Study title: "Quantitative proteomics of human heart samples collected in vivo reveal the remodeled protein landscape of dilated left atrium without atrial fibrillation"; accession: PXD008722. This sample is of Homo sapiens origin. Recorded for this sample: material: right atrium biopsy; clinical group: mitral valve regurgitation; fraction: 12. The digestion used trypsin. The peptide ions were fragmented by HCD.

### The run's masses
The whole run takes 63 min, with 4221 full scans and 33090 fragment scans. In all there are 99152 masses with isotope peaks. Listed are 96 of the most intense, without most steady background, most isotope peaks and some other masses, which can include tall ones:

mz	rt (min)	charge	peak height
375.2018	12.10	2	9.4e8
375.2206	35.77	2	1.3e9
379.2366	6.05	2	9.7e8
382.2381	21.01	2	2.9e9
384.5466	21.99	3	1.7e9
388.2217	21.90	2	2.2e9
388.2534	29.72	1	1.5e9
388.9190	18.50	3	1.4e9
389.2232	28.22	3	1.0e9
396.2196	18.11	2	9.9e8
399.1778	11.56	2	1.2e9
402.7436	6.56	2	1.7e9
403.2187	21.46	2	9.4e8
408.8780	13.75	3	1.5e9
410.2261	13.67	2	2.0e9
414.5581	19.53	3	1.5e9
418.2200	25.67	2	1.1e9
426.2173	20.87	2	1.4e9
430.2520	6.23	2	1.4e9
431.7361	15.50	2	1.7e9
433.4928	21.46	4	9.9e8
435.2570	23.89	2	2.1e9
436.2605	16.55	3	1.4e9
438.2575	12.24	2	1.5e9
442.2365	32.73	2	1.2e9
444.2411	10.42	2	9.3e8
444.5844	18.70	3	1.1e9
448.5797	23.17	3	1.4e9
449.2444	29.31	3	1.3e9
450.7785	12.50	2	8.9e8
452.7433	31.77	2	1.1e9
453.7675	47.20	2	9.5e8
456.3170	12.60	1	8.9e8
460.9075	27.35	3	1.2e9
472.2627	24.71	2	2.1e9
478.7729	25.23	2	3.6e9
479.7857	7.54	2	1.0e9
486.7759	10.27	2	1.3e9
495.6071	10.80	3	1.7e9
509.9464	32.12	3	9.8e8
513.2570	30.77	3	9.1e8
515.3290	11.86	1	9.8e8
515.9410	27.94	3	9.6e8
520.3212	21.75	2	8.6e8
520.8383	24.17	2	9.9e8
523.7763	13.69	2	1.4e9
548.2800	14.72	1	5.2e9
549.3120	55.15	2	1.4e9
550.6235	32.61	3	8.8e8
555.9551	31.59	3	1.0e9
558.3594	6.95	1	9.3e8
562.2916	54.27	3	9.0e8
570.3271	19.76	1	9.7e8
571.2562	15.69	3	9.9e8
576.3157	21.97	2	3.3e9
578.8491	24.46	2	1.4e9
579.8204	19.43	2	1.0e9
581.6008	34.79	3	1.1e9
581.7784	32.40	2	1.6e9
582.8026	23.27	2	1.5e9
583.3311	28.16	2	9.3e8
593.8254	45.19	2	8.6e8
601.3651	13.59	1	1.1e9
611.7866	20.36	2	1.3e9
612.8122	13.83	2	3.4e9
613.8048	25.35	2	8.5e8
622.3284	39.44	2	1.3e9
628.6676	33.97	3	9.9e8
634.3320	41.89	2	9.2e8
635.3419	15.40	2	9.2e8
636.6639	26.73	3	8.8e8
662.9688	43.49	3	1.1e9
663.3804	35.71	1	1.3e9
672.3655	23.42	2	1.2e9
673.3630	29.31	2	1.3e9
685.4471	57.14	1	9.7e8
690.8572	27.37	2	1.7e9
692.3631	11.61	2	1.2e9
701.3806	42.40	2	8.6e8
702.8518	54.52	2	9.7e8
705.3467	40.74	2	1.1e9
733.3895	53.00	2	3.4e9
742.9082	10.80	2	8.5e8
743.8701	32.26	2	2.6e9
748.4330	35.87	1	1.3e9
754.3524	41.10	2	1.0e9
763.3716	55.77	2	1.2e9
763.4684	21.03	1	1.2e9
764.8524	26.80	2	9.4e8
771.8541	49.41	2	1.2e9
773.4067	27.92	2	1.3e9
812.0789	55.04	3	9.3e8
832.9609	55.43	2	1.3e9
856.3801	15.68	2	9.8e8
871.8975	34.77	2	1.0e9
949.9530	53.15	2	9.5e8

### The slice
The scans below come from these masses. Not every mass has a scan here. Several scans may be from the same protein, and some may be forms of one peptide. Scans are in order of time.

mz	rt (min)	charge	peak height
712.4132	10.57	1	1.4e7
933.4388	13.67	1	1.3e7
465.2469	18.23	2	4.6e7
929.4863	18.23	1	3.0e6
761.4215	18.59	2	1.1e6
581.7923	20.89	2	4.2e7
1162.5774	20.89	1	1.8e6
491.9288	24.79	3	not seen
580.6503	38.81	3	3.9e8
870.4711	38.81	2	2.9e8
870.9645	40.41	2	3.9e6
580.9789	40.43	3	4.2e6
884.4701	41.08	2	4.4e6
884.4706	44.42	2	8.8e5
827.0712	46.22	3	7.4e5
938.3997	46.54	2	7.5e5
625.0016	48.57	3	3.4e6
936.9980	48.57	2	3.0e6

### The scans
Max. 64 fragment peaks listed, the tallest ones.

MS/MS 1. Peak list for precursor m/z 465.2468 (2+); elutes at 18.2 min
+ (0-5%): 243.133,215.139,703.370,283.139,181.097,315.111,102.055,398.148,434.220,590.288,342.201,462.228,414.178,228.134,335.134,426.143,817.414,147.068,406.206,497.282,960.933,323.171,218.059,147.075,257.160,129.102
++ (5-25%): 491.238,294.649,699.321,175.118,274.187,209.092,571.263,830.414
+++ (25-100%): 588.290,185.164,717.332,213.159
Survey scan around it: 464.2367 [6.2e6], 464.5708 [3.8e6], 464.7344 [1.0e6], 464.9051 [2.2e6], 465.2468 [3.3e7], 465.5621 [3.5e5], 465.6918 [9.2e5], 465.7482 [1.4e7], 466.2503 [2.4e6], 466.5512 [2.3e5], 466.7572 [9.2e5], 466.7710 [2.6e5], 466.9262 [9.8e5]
Leading candidate: VIEPGC(cam)VR [firm, 99%]
Protein: DnaJ homolog subfamily A member 2 (DNAJA2, O60884)
Assigned peaks:
m/z 102.055: immonium E
m/z 175.118: y1
m/z 185.164: a2
m/z 213.159: b2
m/z 215.139: internal IE-CO
m/z 218.059: internal GC(cam)
m/z 243.133: internal IE
m/z 257.160: y2-NH3
m/z 274.187: y2
m/z 294.649: y5 2+
m/z 315.111: internal PGC(cam)
m/z 342.201: b3
m/z 414.178: internal PGC(cam)V
m/z 434.220: y3
m/z 491.238: y4
m/z 571.263: y5-NH3
m/z 588.290: y5
m/z 699.321: y6-H2O
m/z 717.332: y6
m/z 830.414: y7

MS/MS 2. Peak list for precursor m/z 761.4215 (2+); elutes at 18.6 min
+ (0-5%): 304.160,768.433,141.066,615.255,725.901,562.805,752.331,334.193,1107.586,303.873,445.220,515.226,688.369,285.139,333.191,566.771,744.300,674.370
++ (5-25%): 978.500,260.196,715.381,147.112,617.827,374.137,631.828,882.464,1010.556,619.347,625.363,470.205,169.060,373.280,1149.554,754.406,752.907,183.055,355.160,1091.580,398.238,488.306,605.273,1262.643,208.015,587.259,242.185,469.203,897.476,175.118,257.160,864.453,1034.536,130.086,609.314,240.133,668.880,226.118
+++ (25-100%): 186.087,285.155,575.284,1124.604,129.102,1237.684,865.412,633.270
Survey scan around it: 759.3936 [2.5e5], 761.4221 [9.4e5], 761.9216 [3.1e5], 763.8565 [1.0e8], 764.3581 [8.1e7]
Leading candidate: ANVINKQEHDIIK [firm, 99%]
Protein: Baculoviral IAP repeat-containing protein 2 (BIRC2, Q13490)
Assigned peaks:
m/z 129.102: y1-H2O
m/z 130.086: y1-NH3
m/z 147.112: y1
m/z 169.060: b2-NH3
m/z 186.087: b2
m/z 242.185: y2-H2O
m/z 257.160: a3
m/z 260.196: y2
m/z 285.155: b3
m/z 373.280: y3
m/z 398.238: b4
m/z 488.306: y4
m/z 562.805: y9 2+
m/z 566.771: b10-NH3 2+
m/z 575.284: b10 2+
m/z 619.347: y10 2+
m/z 625.363: y5
m/z 631.828: b11 2+
m/z 668.880: y11 2+
m/z 688.369: b12 2+
m/z 725.901: y12 2+
m/z 752.907: precursor-NH3 2+
m/z 754.406: y6
m/z 768.433: b7
m/z 864.453: y7-H2O
m/z 882.464: y7
m/z 897.476: b8
m/z 1010.556: y8
m/z 1034.536: b9
m/z 1107.586: y9-NH3
m/z 1124.604: y9
m/z 1149.554: b10
m/z 1237.684: y10
m/z 1262.643: b11

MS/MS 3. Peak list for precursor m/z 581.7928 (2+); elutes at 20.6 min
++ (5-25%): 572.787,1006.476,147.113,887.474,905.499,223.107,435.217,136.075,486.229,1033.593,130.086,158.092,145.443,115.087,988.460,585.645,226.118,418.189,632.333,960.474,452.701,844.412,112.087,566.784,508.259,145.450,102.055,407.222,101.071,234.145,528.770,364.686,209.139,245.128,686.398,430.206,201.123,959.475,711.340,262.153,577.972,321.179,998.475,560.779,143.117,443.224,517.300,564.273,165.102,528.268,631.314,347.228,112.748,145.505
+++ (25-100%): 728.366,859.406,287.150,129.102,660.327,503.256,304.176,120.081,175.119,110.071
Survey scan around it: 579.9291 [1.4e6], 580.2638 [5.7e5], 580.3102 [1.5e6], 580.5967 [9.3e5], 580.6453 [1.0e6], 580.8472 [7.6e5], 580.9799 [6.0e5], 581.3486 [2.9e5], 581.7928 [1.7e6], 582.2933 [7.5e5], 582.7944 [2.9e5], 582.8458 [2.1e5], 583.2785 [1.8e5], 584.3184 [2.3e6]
Leading candidate: FRMPQPSSGR [firm, 99%]
Protein: Isoform 2 of NADH dehydrogenase [ubiquinone] flavoprotein 3, mitochondrial (NDUFV3, P56181-2) (or a close relative)
Assigned peaks:
m/z 101.071: immonium Q
m/z 112.087: immonium R-NH3
m/z 120.081: immonium F
m/z 158.092: y1-NH3
m/z 175.119: y1
m/z 226.118: internal PQ
m/z 287.150: b2-NH3
m/z 304.176: b2
m/z 364.686: y7 2+
m/z 407.222: a3
m/z 418.189: b3-NH3
m/z 430.206: y8 2+
m/z 435.217: b3
m/z 486.229: y5-NH3
m/z 503.256: y5
m/z 508.259: y9 2+
m/z 572.787: precursor-H2O 2+
m/z 631.314: y6
m/z 632.333: a5
m/z 660.327: b5
m/z 711.340: y7-NH3
m/z 728.366: y7
m/z 844.412: b7
m/z 859.406: y8
m/z 960.474: a9
m/z 988.460: b9
m/z 998.475: y9-NH3

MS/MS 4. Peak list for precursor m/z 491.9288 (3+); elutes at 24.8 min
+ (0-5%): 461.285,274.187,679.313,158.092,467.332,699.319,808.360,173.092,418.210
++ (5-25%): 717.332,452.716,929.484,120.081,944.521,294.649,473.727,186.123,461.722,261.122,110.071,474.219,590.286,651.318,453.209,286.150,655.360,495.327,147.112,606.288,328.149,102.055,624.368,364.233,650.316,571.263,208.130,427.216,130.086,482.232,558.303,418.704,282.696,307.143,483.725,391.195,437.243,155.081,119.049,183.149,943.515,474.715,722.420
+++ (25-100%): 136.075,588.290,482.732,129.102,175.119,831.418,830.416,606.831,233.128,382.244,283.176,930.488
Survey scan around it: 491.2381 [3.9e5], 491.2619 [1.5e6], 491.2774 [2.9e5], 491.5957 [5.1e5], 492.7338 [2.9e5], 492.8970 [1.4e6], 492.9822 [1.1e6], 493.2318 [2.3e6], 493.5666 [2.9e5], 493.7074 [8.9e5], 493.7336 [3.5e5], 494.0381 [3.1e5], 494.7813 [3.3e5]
Leading candidate: YPPGKVIEPGC(cam)VR as its M+2 isotope [firm, 99%]
Protein: DnaJ homolog subfamily A member 2 (DNAJA2, O60884)
Assigned peaks:
m/z 102.055: immonium E
m/z 136.075: immonium Y
m/z 158.092: y1-NH3
m/z 175.119: y1
m/z 233.128: a2
m/z 261.122: b2
m/z 274.187: y2
m/z 283.176: internal PGK
m/z 294.649: y5 2+
m/z 382.244: internal PGKV
m/z 495.327: internal PGKVI
m/z 571.263: y5-NH3
m/z 588.290: y5
m/z 624.368: internal PGKVIE
m/z 699.319: y6-H2O
m/z 717.332: y6
m/z 830.416: y7
m/z 831.418: y7 iso1
m/z 929.484: y8
m/z 930.488: y8 iso1

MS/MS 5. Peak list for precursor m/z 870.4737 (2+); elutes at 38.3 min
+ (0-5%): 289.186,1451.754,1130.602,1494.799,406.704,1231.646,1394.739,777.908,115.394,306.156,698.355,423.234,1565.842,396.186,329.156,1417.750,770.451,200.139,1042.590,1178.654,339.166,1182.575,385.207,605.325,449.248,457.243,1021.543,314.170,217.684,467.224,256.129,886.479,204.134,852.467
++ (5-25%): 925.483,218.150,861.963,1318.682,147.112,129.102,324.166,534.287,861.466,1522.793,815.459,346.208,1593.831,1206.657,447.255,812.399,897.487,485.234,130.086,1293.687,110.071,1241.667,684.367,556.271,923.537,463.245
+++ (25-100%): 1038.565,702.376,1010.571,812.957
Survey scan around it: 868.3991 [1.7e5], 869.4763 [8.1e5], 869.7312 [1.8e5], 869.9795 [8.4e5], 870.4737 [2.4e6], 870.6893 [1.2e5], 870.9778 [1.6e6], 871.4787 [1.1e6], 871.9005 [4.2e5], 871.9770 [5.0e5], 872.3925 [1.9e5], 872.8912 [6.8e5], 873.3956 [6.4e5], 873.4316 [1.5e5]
Leading candidate: DGRGALQNIIPASTGAAK [firm, 99%]
Protein: Glyceraldehyde-3-phosphate dehydrogenase (GAPDH, P04406)
Assigned peaks:
m/z 129.102: y1-H2O
m/z 130.086: y1-NH3
m/z 147.112: y1
m/z 200.139: y2-H2O
m/z 218.150: y2
m/z 256.129: internal PAS
m/z 289.186: y3
m/z 329.156: b3
m/z 346.208: y4
m/z 447.255: y5
m/z 463.245: b9 2+
m/z 485.234: internal PASTGA
m/z 534.287: y6
m/z 605.325: y7
m/z 684.367: y8-H2O
m/z 698.355: b7
m/z 702.376: y8
m/z 812.399: b8
m/z 812.957: y17 2+
m/z 815.459: y9
m/z 861.466: precursor-H2O 2+
m/z 861.963: precursor-NH3 2+
m/z 897.487: a9
m/z 925.483: b9
m/z 1010.571: a10
m/z 1021.543: b10-NH3
m/z 1038.565: b10
m/z 1042.590: y11
m/z 1178.654: a12
m/z 1206.657: b12
m/z 1293.687: b13
m/z 1394.739: b14
m/z 1451.754: b15
m/z 1494.799: a16
m/z 1522.793: b16
m/z 1565.842: a17
m/z 1593.831: b17

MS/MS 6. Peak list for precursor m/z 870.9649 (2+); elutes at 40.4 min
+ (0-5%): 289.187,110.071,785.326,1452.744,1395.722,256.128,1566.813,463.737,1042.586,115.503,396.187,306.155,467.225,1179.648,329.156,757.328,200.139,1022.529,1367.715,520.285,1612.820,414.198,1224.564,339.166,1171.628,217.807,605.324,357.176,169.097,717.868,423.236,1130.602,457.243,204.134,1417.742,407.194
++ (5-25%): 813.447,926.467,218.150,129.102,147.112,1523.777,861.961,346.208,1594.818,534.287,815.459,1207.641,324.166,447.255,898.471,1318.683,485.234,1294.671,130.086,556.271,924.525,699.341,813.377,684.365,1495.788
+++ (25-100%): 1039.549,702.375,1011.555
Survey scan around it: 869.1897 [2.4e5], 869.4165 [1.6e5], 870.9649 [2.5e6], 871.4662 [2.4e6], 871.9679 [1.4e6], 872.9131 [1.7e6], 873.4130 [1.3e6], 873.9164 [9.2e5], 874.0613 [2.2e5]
Against scan 5, the neutral mass is about 0.98 Da heavier. The peaks in common include that scan's y3, y4, y5, y6, y7, y8, y9 and y11. Shifted by that mass, divided by the ion's charge: scan 5's b7 to 699.341, b8 to 813.377, b9 to 926.467, b9 2+ to 463.737, b10 to 1039.549.
Leading candidate: DGRGALQ(deam)NIIPASTGAAK [firm, 99%]
Protein: Glyceraldehyde-3-phosphate dehydrogenase (GAPDH, P04406)
Assigned peaks:
m/z 129.102: y1-H2O
m/z 130.086: y1-NH3
m/z 147.112: y1
m/z 169.097: internal PA
m/z 200.139: y2-H2O
m/z 218.150: y2
m/z 256.128: internal PAS
m/z 289.187: y3
m/z 329.156: b3
m/z 346.208: y4
m/z 357.176: internal LQ(deam)N
m/z 414.198: internal PASTG
m/z 447.255: y5
m/z 463.737: b9 2+
m/z 485.234: internal PASTGA
m/z 534.287: y6
m/z 605.324: y7
m/z 684.365: y8-H2O
m/z 699.341: b7
m/z 702.375: y8
m/z 717.868: b15-H2O 2+
m/z 813.377: b8
m/z 813.447: y17 2+
m/z 815.459: y9
m/z 861.961: precursor-H2O 2+
m/z 898.471: a9
m/z 926.467: b9
m/z 1011.555: a10
m/z 1022.529: b10-NH3
m/z 1039.549: b10
m/z 1042.586: y11
m/z 1171.628: y12
m/z 1179.648: a12
m/z 1207.641: b12
m/z 1294.671: b13
m/z 1395.722: b14
m/z 1452.744: b15
m/z 1495.788: a16
m/z 1523.777: b16
m/z 1566.813: a17
m/z 1594.818: b17

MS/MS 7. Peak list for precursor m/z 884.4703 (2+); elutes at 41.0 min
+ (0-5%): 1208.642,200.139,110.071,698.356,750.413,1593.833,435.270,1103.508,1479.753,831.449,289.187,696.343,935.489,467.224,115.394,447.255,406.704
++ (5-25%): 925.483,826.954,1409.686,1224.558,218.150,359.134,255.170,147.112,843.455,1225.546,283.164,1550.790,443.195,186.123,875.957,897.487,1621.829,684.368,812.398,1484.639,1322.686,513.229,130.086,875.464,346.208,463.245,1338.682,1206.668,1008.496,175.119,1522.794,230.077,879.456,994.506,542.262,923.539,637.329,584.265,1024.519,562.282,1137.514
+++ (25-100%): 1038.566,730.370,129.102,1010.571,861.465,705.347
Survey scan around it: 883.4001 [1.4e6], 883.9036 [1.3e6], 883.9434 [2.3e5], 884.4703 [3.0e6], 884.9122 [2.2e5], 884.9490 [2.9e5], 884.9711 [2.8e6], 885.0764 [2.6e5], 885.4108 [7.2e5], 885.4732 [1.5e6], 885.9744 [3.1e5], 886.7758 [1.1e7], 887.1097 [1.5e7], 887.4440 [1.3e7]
Relative to scan 5, this peptide measures about 27.99 Da heavier. Recurring here: that scan's b9, b9 2+, b10, y1, y2, y3, y4 and y5. Shifted by that mass: that scan's b15 to 1479.753, b16 to 1550.790, b17 to 1621.829, y6 to 562.282, y8 to 730.370.
Leading candidate: DGRGALQNIIPAS(fo)TGAAK [fair, 70%]; alternatively DGRGALQNIIPAST(fo)GAAK [speculative, 15%]
Positional isomers that this scan does not fully resolve.
Protein: Glyceraldehyde-3-phosphate dehydrogenase (GAPDH, P04406)
Assigned peaks, assuming the first:
m/z 129.102: y1-H2O
m/z 130.086: y1-NH3
m/z 147.112: y1
m/z 200.139: y2-H2O
m/z 218.150: y2
m/z 289.187: y3
m/z 346.208: y4
m/z 447.255: y5
m/z 463.245: b9 2+
m/z 513.229: internal PAS(fo)TGA
m/z 562.282: y6
m/z 698.356: b7
m/z 730.370: y8
m/z 812.398: b8
m/z 826.954: y17 2+
m/z 843.455: y9
m/z 875.464: precursor-H2O 2+
m/z 875.957: precursor-NH3 2+
m/z 897.487: a9
m/z 925.483: b9
m/z 1010.571: a10
m/z 1038.566: b10
m/z 1479.753: b15
m/z 1522.794: a16
m/z 1550.790: b16
m/z 1593.833: a17
m/z 1621.829: b17

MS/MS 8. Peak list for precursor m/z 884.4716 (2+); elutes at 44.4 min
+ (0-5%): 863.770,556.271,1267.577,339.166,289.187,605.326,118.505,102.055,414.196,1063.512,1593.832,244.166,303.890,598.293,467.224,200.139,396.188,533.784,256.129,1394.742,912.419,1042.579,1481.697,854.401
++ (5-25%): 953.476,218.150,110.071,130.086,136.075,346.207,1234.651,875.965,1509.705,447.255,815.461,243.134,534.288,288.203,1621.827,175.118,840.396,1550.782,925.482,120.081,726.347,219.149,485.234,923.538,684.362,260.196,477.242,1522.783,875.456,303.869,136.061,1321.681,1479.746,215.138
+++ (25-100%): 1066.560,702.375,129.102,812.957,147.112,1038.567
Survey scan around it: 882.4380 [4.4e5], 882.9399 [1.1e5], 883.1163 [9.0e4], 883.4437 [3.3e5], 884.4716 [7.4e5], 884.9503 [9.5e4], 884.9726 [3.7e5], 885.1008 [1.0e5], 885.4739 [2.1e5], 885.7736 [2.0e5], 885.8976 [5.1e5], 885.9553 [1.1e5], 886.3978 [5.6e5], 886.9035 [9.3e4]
Compared with scan 5, the neutral mass is about 28.00 Da heavier. The peaks in common include scan 5's y4, y5, y6, y7, y8, y9, y11 and y17 2+. Moved by the same mass, divided by the ion's charge: scan 5's b7 to 726.347, b8 to 840.396, b9 to 953.476, b9 2+ to 477.242, b10 to 1066.560.
Leading candidate: (fo)-DGRGALQNIIPASTGAAK [fair, 80%]
Protein: Glyceraldehyde-3-phosphate dehydrogenase (GAPDH, P04406), if the peptide is right
Assigned peaks:
m/z 129.102: y1-H2O
m/z 130.086: y1-NH3
m/z 147.112: y1
m/z 200.139: y2-H2O
m/z 218.150: y2
m/z 256.129: internal PAS
m/z 289.187: y3
m/z 346.207: y4
m/z 414.196: internal PASTG
m/z 447.255: y5
m/z 477.242: b9 2+
m/z 485.234: internal PASTGA
m/z 533.784: b10 2+
m/z 534.288: y6
m/z 598.293: b6
m/z 605.326: y7
m/z 684.362: y8-H2O
m/z 702.375: y8
m/z 726.347: b7
m/z 812.957: y17 2+
m/z 815.461: y9
m/z 840.396: b8
m/z 875.456: precursor-H2O 2+
m/z 875.965: precursor-H2O 2+ iso1
m/z 925.482: a9
m/z 953.476: b9
m/z 1038.567: a10
m/z 1042.579: y11
m/z 1066.560: b10
m/z 1234.651: b12
m/z 1321.681: b13
m/z 1479.746: b15
m/z 1522.783: a16
m/z 1550.782: b16
m/z 1593.832: a17
m/z 1621.827: b17

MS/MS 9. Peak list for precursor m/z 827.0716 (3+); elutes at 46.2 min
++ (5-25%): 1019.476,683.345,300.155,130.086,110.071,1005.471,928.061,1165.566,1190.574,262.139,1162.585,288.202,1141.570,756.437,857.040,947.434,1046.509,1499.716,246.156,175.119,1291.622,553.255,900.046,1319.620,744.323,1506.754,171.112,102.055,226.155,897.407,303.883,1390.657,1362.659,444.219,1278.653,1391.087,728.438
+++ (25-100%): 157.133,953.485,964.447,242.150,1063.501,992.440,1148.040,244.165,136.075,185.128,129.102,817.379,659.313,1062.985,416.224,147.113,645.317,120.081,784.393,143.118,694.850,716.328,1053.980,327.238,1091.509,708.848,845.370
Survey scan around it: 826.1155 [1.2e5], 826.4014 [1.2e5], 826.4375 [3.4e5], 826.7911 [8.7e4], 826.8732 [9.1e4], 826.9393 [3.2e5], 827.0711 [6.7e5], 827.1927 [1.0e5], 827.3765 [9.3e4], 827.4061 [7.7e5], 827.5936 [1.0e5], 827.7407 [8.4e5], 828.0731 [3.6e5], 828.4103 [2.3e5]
Leading candidate: ALGIS(fo)PFHEHAEVVFTANDSGPR [tentative, 55%]; alternatively ALGISPFHEHAEVVFT(fo)ANDSGPR [speculative, 15%]
Positional isomers that this scan does not fully resolve.
Protein: Transthyretin (TTR, P02766), if the peptide is right
Assigned peaks, assuming the first:
m/z 102.055: immonium E
m/z 110.071: immonium H
m/z 120.081: immonium F
m/z 143.118: internal LG-CO
m/z 157.133: a2
m/z 171.112: internal LG
m/z 175.119: y1
m/z 185.128: b2
m/z 242.150: b3
m/z 300.155: internal AEV
m/z 416.224: y4
m/z 659.313: b12 2+
m/z 708.848: b13 2+
m/z 716.328: y7
m/z 817.379: y8
m/z 964.447: y9
m/z 1005.471: y18 2+
m/z 1053.980: y19-H2O 2+
m/z 1062.985: y19 2+
m/z 1148.040: y21 2+
m/z 1162.585: y11
m/z 1291.622: y12
m/z 1362.659: y13
m/z 1499.716: y14

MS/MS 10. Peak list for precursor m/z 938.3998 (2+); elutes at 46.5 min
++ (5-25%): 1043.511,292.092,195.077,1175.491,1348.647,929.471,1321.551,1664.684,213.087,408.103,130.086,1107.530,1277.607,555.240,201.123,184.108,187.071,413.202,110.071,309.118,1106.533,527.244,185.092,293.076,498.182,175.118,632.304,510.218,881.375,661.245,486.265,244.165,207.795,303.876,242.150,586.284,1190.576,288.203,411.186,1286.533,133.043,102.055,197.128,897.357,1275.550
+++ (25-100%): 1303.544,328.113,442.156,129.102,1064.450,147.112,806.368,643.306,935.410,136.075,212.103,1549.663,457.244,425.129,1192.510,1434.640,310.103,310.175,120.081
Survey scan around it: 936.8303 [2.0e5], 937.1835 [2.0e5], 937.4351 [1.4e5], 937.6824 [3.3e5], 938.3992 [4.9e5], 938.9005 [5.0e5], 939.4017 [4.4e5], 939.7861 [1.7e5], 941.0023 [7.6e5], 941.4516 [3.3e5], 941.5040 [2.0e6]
Leading candidate: NPDDIT(fo)QEEYGEFYK [good, 90%]
Protein: Heat shock protein HSP 90-beta (HSP90AB1, P08238)
Assigned peaks:
m/z 102.055: immonium E
m/z 120.081: immonium F
m/z 129.102: y1-H2O
m/z 130.086: y1-NH3
m/z 136.075: immonium Y
m/z 147.112: y1
m/z 184.108: a2
m/z 185.092: internal PD-CO
m/z 187.071: internal GE
m/z 195.077: b2-NH3
m/z 212.103: b2
m/z 213.087: internal PD
m/z 309.118: b3-H2O
m/z 310.103: b3-NH3
m/z 310.175: y2
m/z 328.113: internal PDD
m/z 425.129: b4-NH3
m/z 442.156: b4
m/z 457.244: y3
m/z 527.244: a5
m/z 555.240: b5
m/z 586.284: y4
m/z 643.306: y5
m/z 806.368: y6
m/z 881.375: y14 2+
m/z 935.410: y7
m/z 1064.450: y8
m/z 1175.491: y9-NH3
m/z 1192.510: y9
m/z 1303.544: y10-H2O
m/z 1321.551: y10
m/z 1434.640: y11
m/z 1549.663: y12
m/z 1664.684: y13

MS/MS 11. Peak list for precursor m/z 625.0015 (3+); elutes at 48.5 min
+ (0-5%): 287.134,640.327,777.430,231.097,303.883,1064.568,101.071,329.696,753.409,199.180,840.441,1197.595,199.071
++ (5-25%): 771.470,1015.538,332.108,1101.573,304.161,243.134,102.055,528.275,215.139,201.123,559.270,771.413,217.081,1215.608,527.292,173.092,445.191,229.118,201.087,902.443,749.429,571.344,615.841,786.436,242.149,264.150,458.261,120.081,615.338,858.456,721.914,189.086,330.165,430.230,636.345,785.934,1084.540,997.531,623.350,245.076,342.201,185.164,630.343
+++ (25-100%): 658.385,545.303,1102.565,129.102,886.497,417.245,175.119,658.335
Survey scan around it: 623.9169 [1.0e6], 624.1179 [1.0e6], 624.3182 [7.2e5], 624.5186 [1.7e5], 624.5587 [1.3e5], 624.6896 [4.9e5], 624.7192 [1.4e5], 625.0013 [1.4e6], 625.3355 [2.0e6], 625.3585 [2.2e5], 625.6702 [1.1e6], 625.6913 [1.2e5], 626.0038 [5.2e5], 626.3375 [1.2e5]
Leading candidate: AEKTEVLSEDLLQIER [firm, 99%]
Protein: Rho GTPase-activating protein 17 (ARHGAP17, Q68EM7)
Assigned peaks:
m/z 101.071: immonium Q
m/z 102.055: immonium E
m/z 173.092: a2
m/z 175.119: y1
m/z 189.086: internal SE-CO
m/z 199.071: internal SE-H2O
m/z 201.087: b2
m/z 201.123: internal LS
m/z 215.139: internal IE-CO
m/z 217.081: internal SE
m/z 229.118: internal EV
m/z 231.097: internal TE
m/z 242.149: internal LQ
m/z 243.134: internal IE
m/z 245.076: internal ED
m/z 264.150: y4-H2O 2+
m/z 287.134: y2-NH3
m/z 304.161: y2
m/z 329.696: y5 2+
m/z 330.165: internal TEV
m/z 332.108: internal SED
m/z 342.201: internal EVL
m/z 417.245: y3
m/z 430.230: b4
m/z 445.191: internal LSED
m/z 458.261: internal KTEV
m/z 527.292: y4-H2O
m/z 528.275: y4-NH3
m/z 545.303: y4
m/z 559.270: b5
m/z 630.343: a6
m/z 640.327: b6-H2O
m/z 658.335: b6
m/z 658.385: y5
m/z 753.409: b7-H2O
m/z 771.470: y6
m/z 840.441: b8-H2O
m/z 858.456: b8
m/z 886.497: y7
m/z 997.531: y8-H2O
m/z 1015.538: y8
m/z 1102.565: y9
m/z 1197.595: b11-H2O
m/z 1215.608: b11

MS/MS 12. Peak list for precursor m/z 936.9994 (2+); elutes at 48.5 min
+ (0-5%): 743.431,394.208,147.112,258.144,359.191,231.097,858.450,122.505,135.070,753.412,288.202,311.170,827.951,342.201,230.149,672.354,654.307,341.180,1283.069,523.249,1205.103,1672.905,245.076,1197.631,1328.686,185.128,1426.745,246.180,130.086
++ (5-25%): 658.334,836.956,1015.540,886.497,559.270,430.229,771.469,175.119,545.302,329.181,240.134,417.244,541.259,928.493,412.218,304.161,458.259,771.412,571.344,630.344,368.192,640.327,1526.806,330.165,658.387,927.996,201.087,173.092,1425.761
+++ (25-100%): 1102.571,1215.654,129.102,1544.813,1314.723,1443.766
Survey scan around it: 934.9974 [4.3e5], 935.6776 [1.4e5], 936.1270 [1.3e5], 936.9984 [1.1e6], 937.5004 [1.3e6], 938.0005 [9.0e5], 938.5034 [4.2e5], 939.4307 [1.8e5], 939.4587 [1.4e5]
The same neutral mass as scan 11, at another charge and at about the same time. Recurring here: that scan's y2, y3, y4, y5, y6, y7, y8 and y9.
Leading candidate: AEKTEVLSEDLLQIER [firm, 99%]
Protein: Rho GTPase-activating protein 17 (ARHGAP17, Q68EM7)
Assigned peaks:
m/z 173.092: a2
m/z 175.119: y1
m/z 201.087: b2
m/z 230.149: internal KT
m/z 231.097: internal TE
m/z 240.134: internal EK-H2O
m/z 245.076: internal ED
m/z 258.144: internal EK
m/z 304.161: y2
m/z 311.170: b3-H2O
m/z 329.181: b3
m/z 330.165: internal TEV
m/z 341.180: internal EKT-H2O
m/z 342.201: internal EVL
m/z 359.191: internal EKT
m/z 412.218: b4-H2O
m/z 417.244: y3
m/z 430.229: b4
m/z 458.259: internal KTEV
m/z 541.259: b5-H2O
m/z 545.302: y4
m/z 559.270: b5
m/z 630.344: a6
m/z 640.327: b6-H2O
m/z 658.334: b6
m/z 658.387: y5
m/z 753.412: b7-H2O
m/z 771.469: y6
m/z 827.951: y14-H2O 2+
m/z 836.956: y14 2+
m/z 858.450: b8
m/z 886.497: y7
m/z 927.996: precursor-H2O 2+
m/z 928.493: precursor-H2O 2+ iso1
m/z 1015.540: y8
m/z 1102.571: y9
m/z 1215.654: y10
m/z 1314.723: y11
m/z 1328.686: b12
m/z 1425.761: y12-H2O
m/z 1426.745: y12-NH3
m/z 1443.766: y12
m/z 1526.806: y13-H2O
m/z 1544.813: y13
m/z 1672.905: y14

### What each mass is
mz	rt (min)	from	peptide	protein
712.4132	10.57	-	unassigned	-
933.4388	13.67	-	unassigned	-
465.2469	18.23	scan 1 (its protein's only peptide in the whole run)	VIEPGC(cam)VR	DNAJA2 (rests on one peptide)
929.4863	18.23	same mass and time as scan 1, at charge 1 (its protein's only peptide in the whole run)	VIEPGC(cam)VR	DNAJA2 (rests on one peptide)
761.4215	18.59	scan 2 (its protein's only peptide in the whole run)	ANVINKQEHDIIK	BIRC2 (rests on one peptide)
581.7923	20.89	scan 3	FRMPQPSSGR	NDUFV3 (or a close relative)
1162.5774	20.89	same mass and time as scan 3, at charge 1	FRMPQPSSGR	NDUFV3 (or a close relative)
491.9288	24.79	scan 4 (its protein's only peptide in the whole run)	YPPGKVIEPGC(cam)VR as its M+2 isotope	DNAJA2 (rests on one peptide)
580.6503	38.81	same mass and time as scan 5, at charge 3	DGRGALQNIIPASTGAAK	GAPDH
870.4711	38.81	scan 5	DGRGALQNIIPASTGAAK	GAPDH
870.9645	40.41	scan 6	DGRGALQ(deam)NIIPASTGAAK	GAPDH
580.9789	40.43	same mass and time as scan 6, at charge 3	DGRGALQ(deam)NIIPASTGAAK	GAPDH
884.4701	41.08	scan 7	DGRGALQNIIPAS(fo)TGAAK (site uncertain)	GAPDH
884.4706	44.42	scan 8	(fo)-DGRGALQNIIPASTGAAK (uncertain)	GAPDH, if the peptide is right
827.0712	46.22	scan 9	ALGIS(fo)PFHEHAEVVFTANDSGPR (uncertain)	TTR, if the peptide is right
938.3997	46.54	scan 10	NPDDIT(fo)QEEYGEFYK	HSP90AB1
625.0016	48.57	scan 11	AEKTEVLSEDLLQIER	ARHGAP17
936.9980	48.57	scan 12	AEKTEVLSEDLLQIER	ARHGAP17

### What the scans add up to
- Scans 1 and 4: 2 peptides of DnaJ homolog subfamily A member 2 (DNAJA2, O60884). These scans cover residues 298-310 of its 412 residues.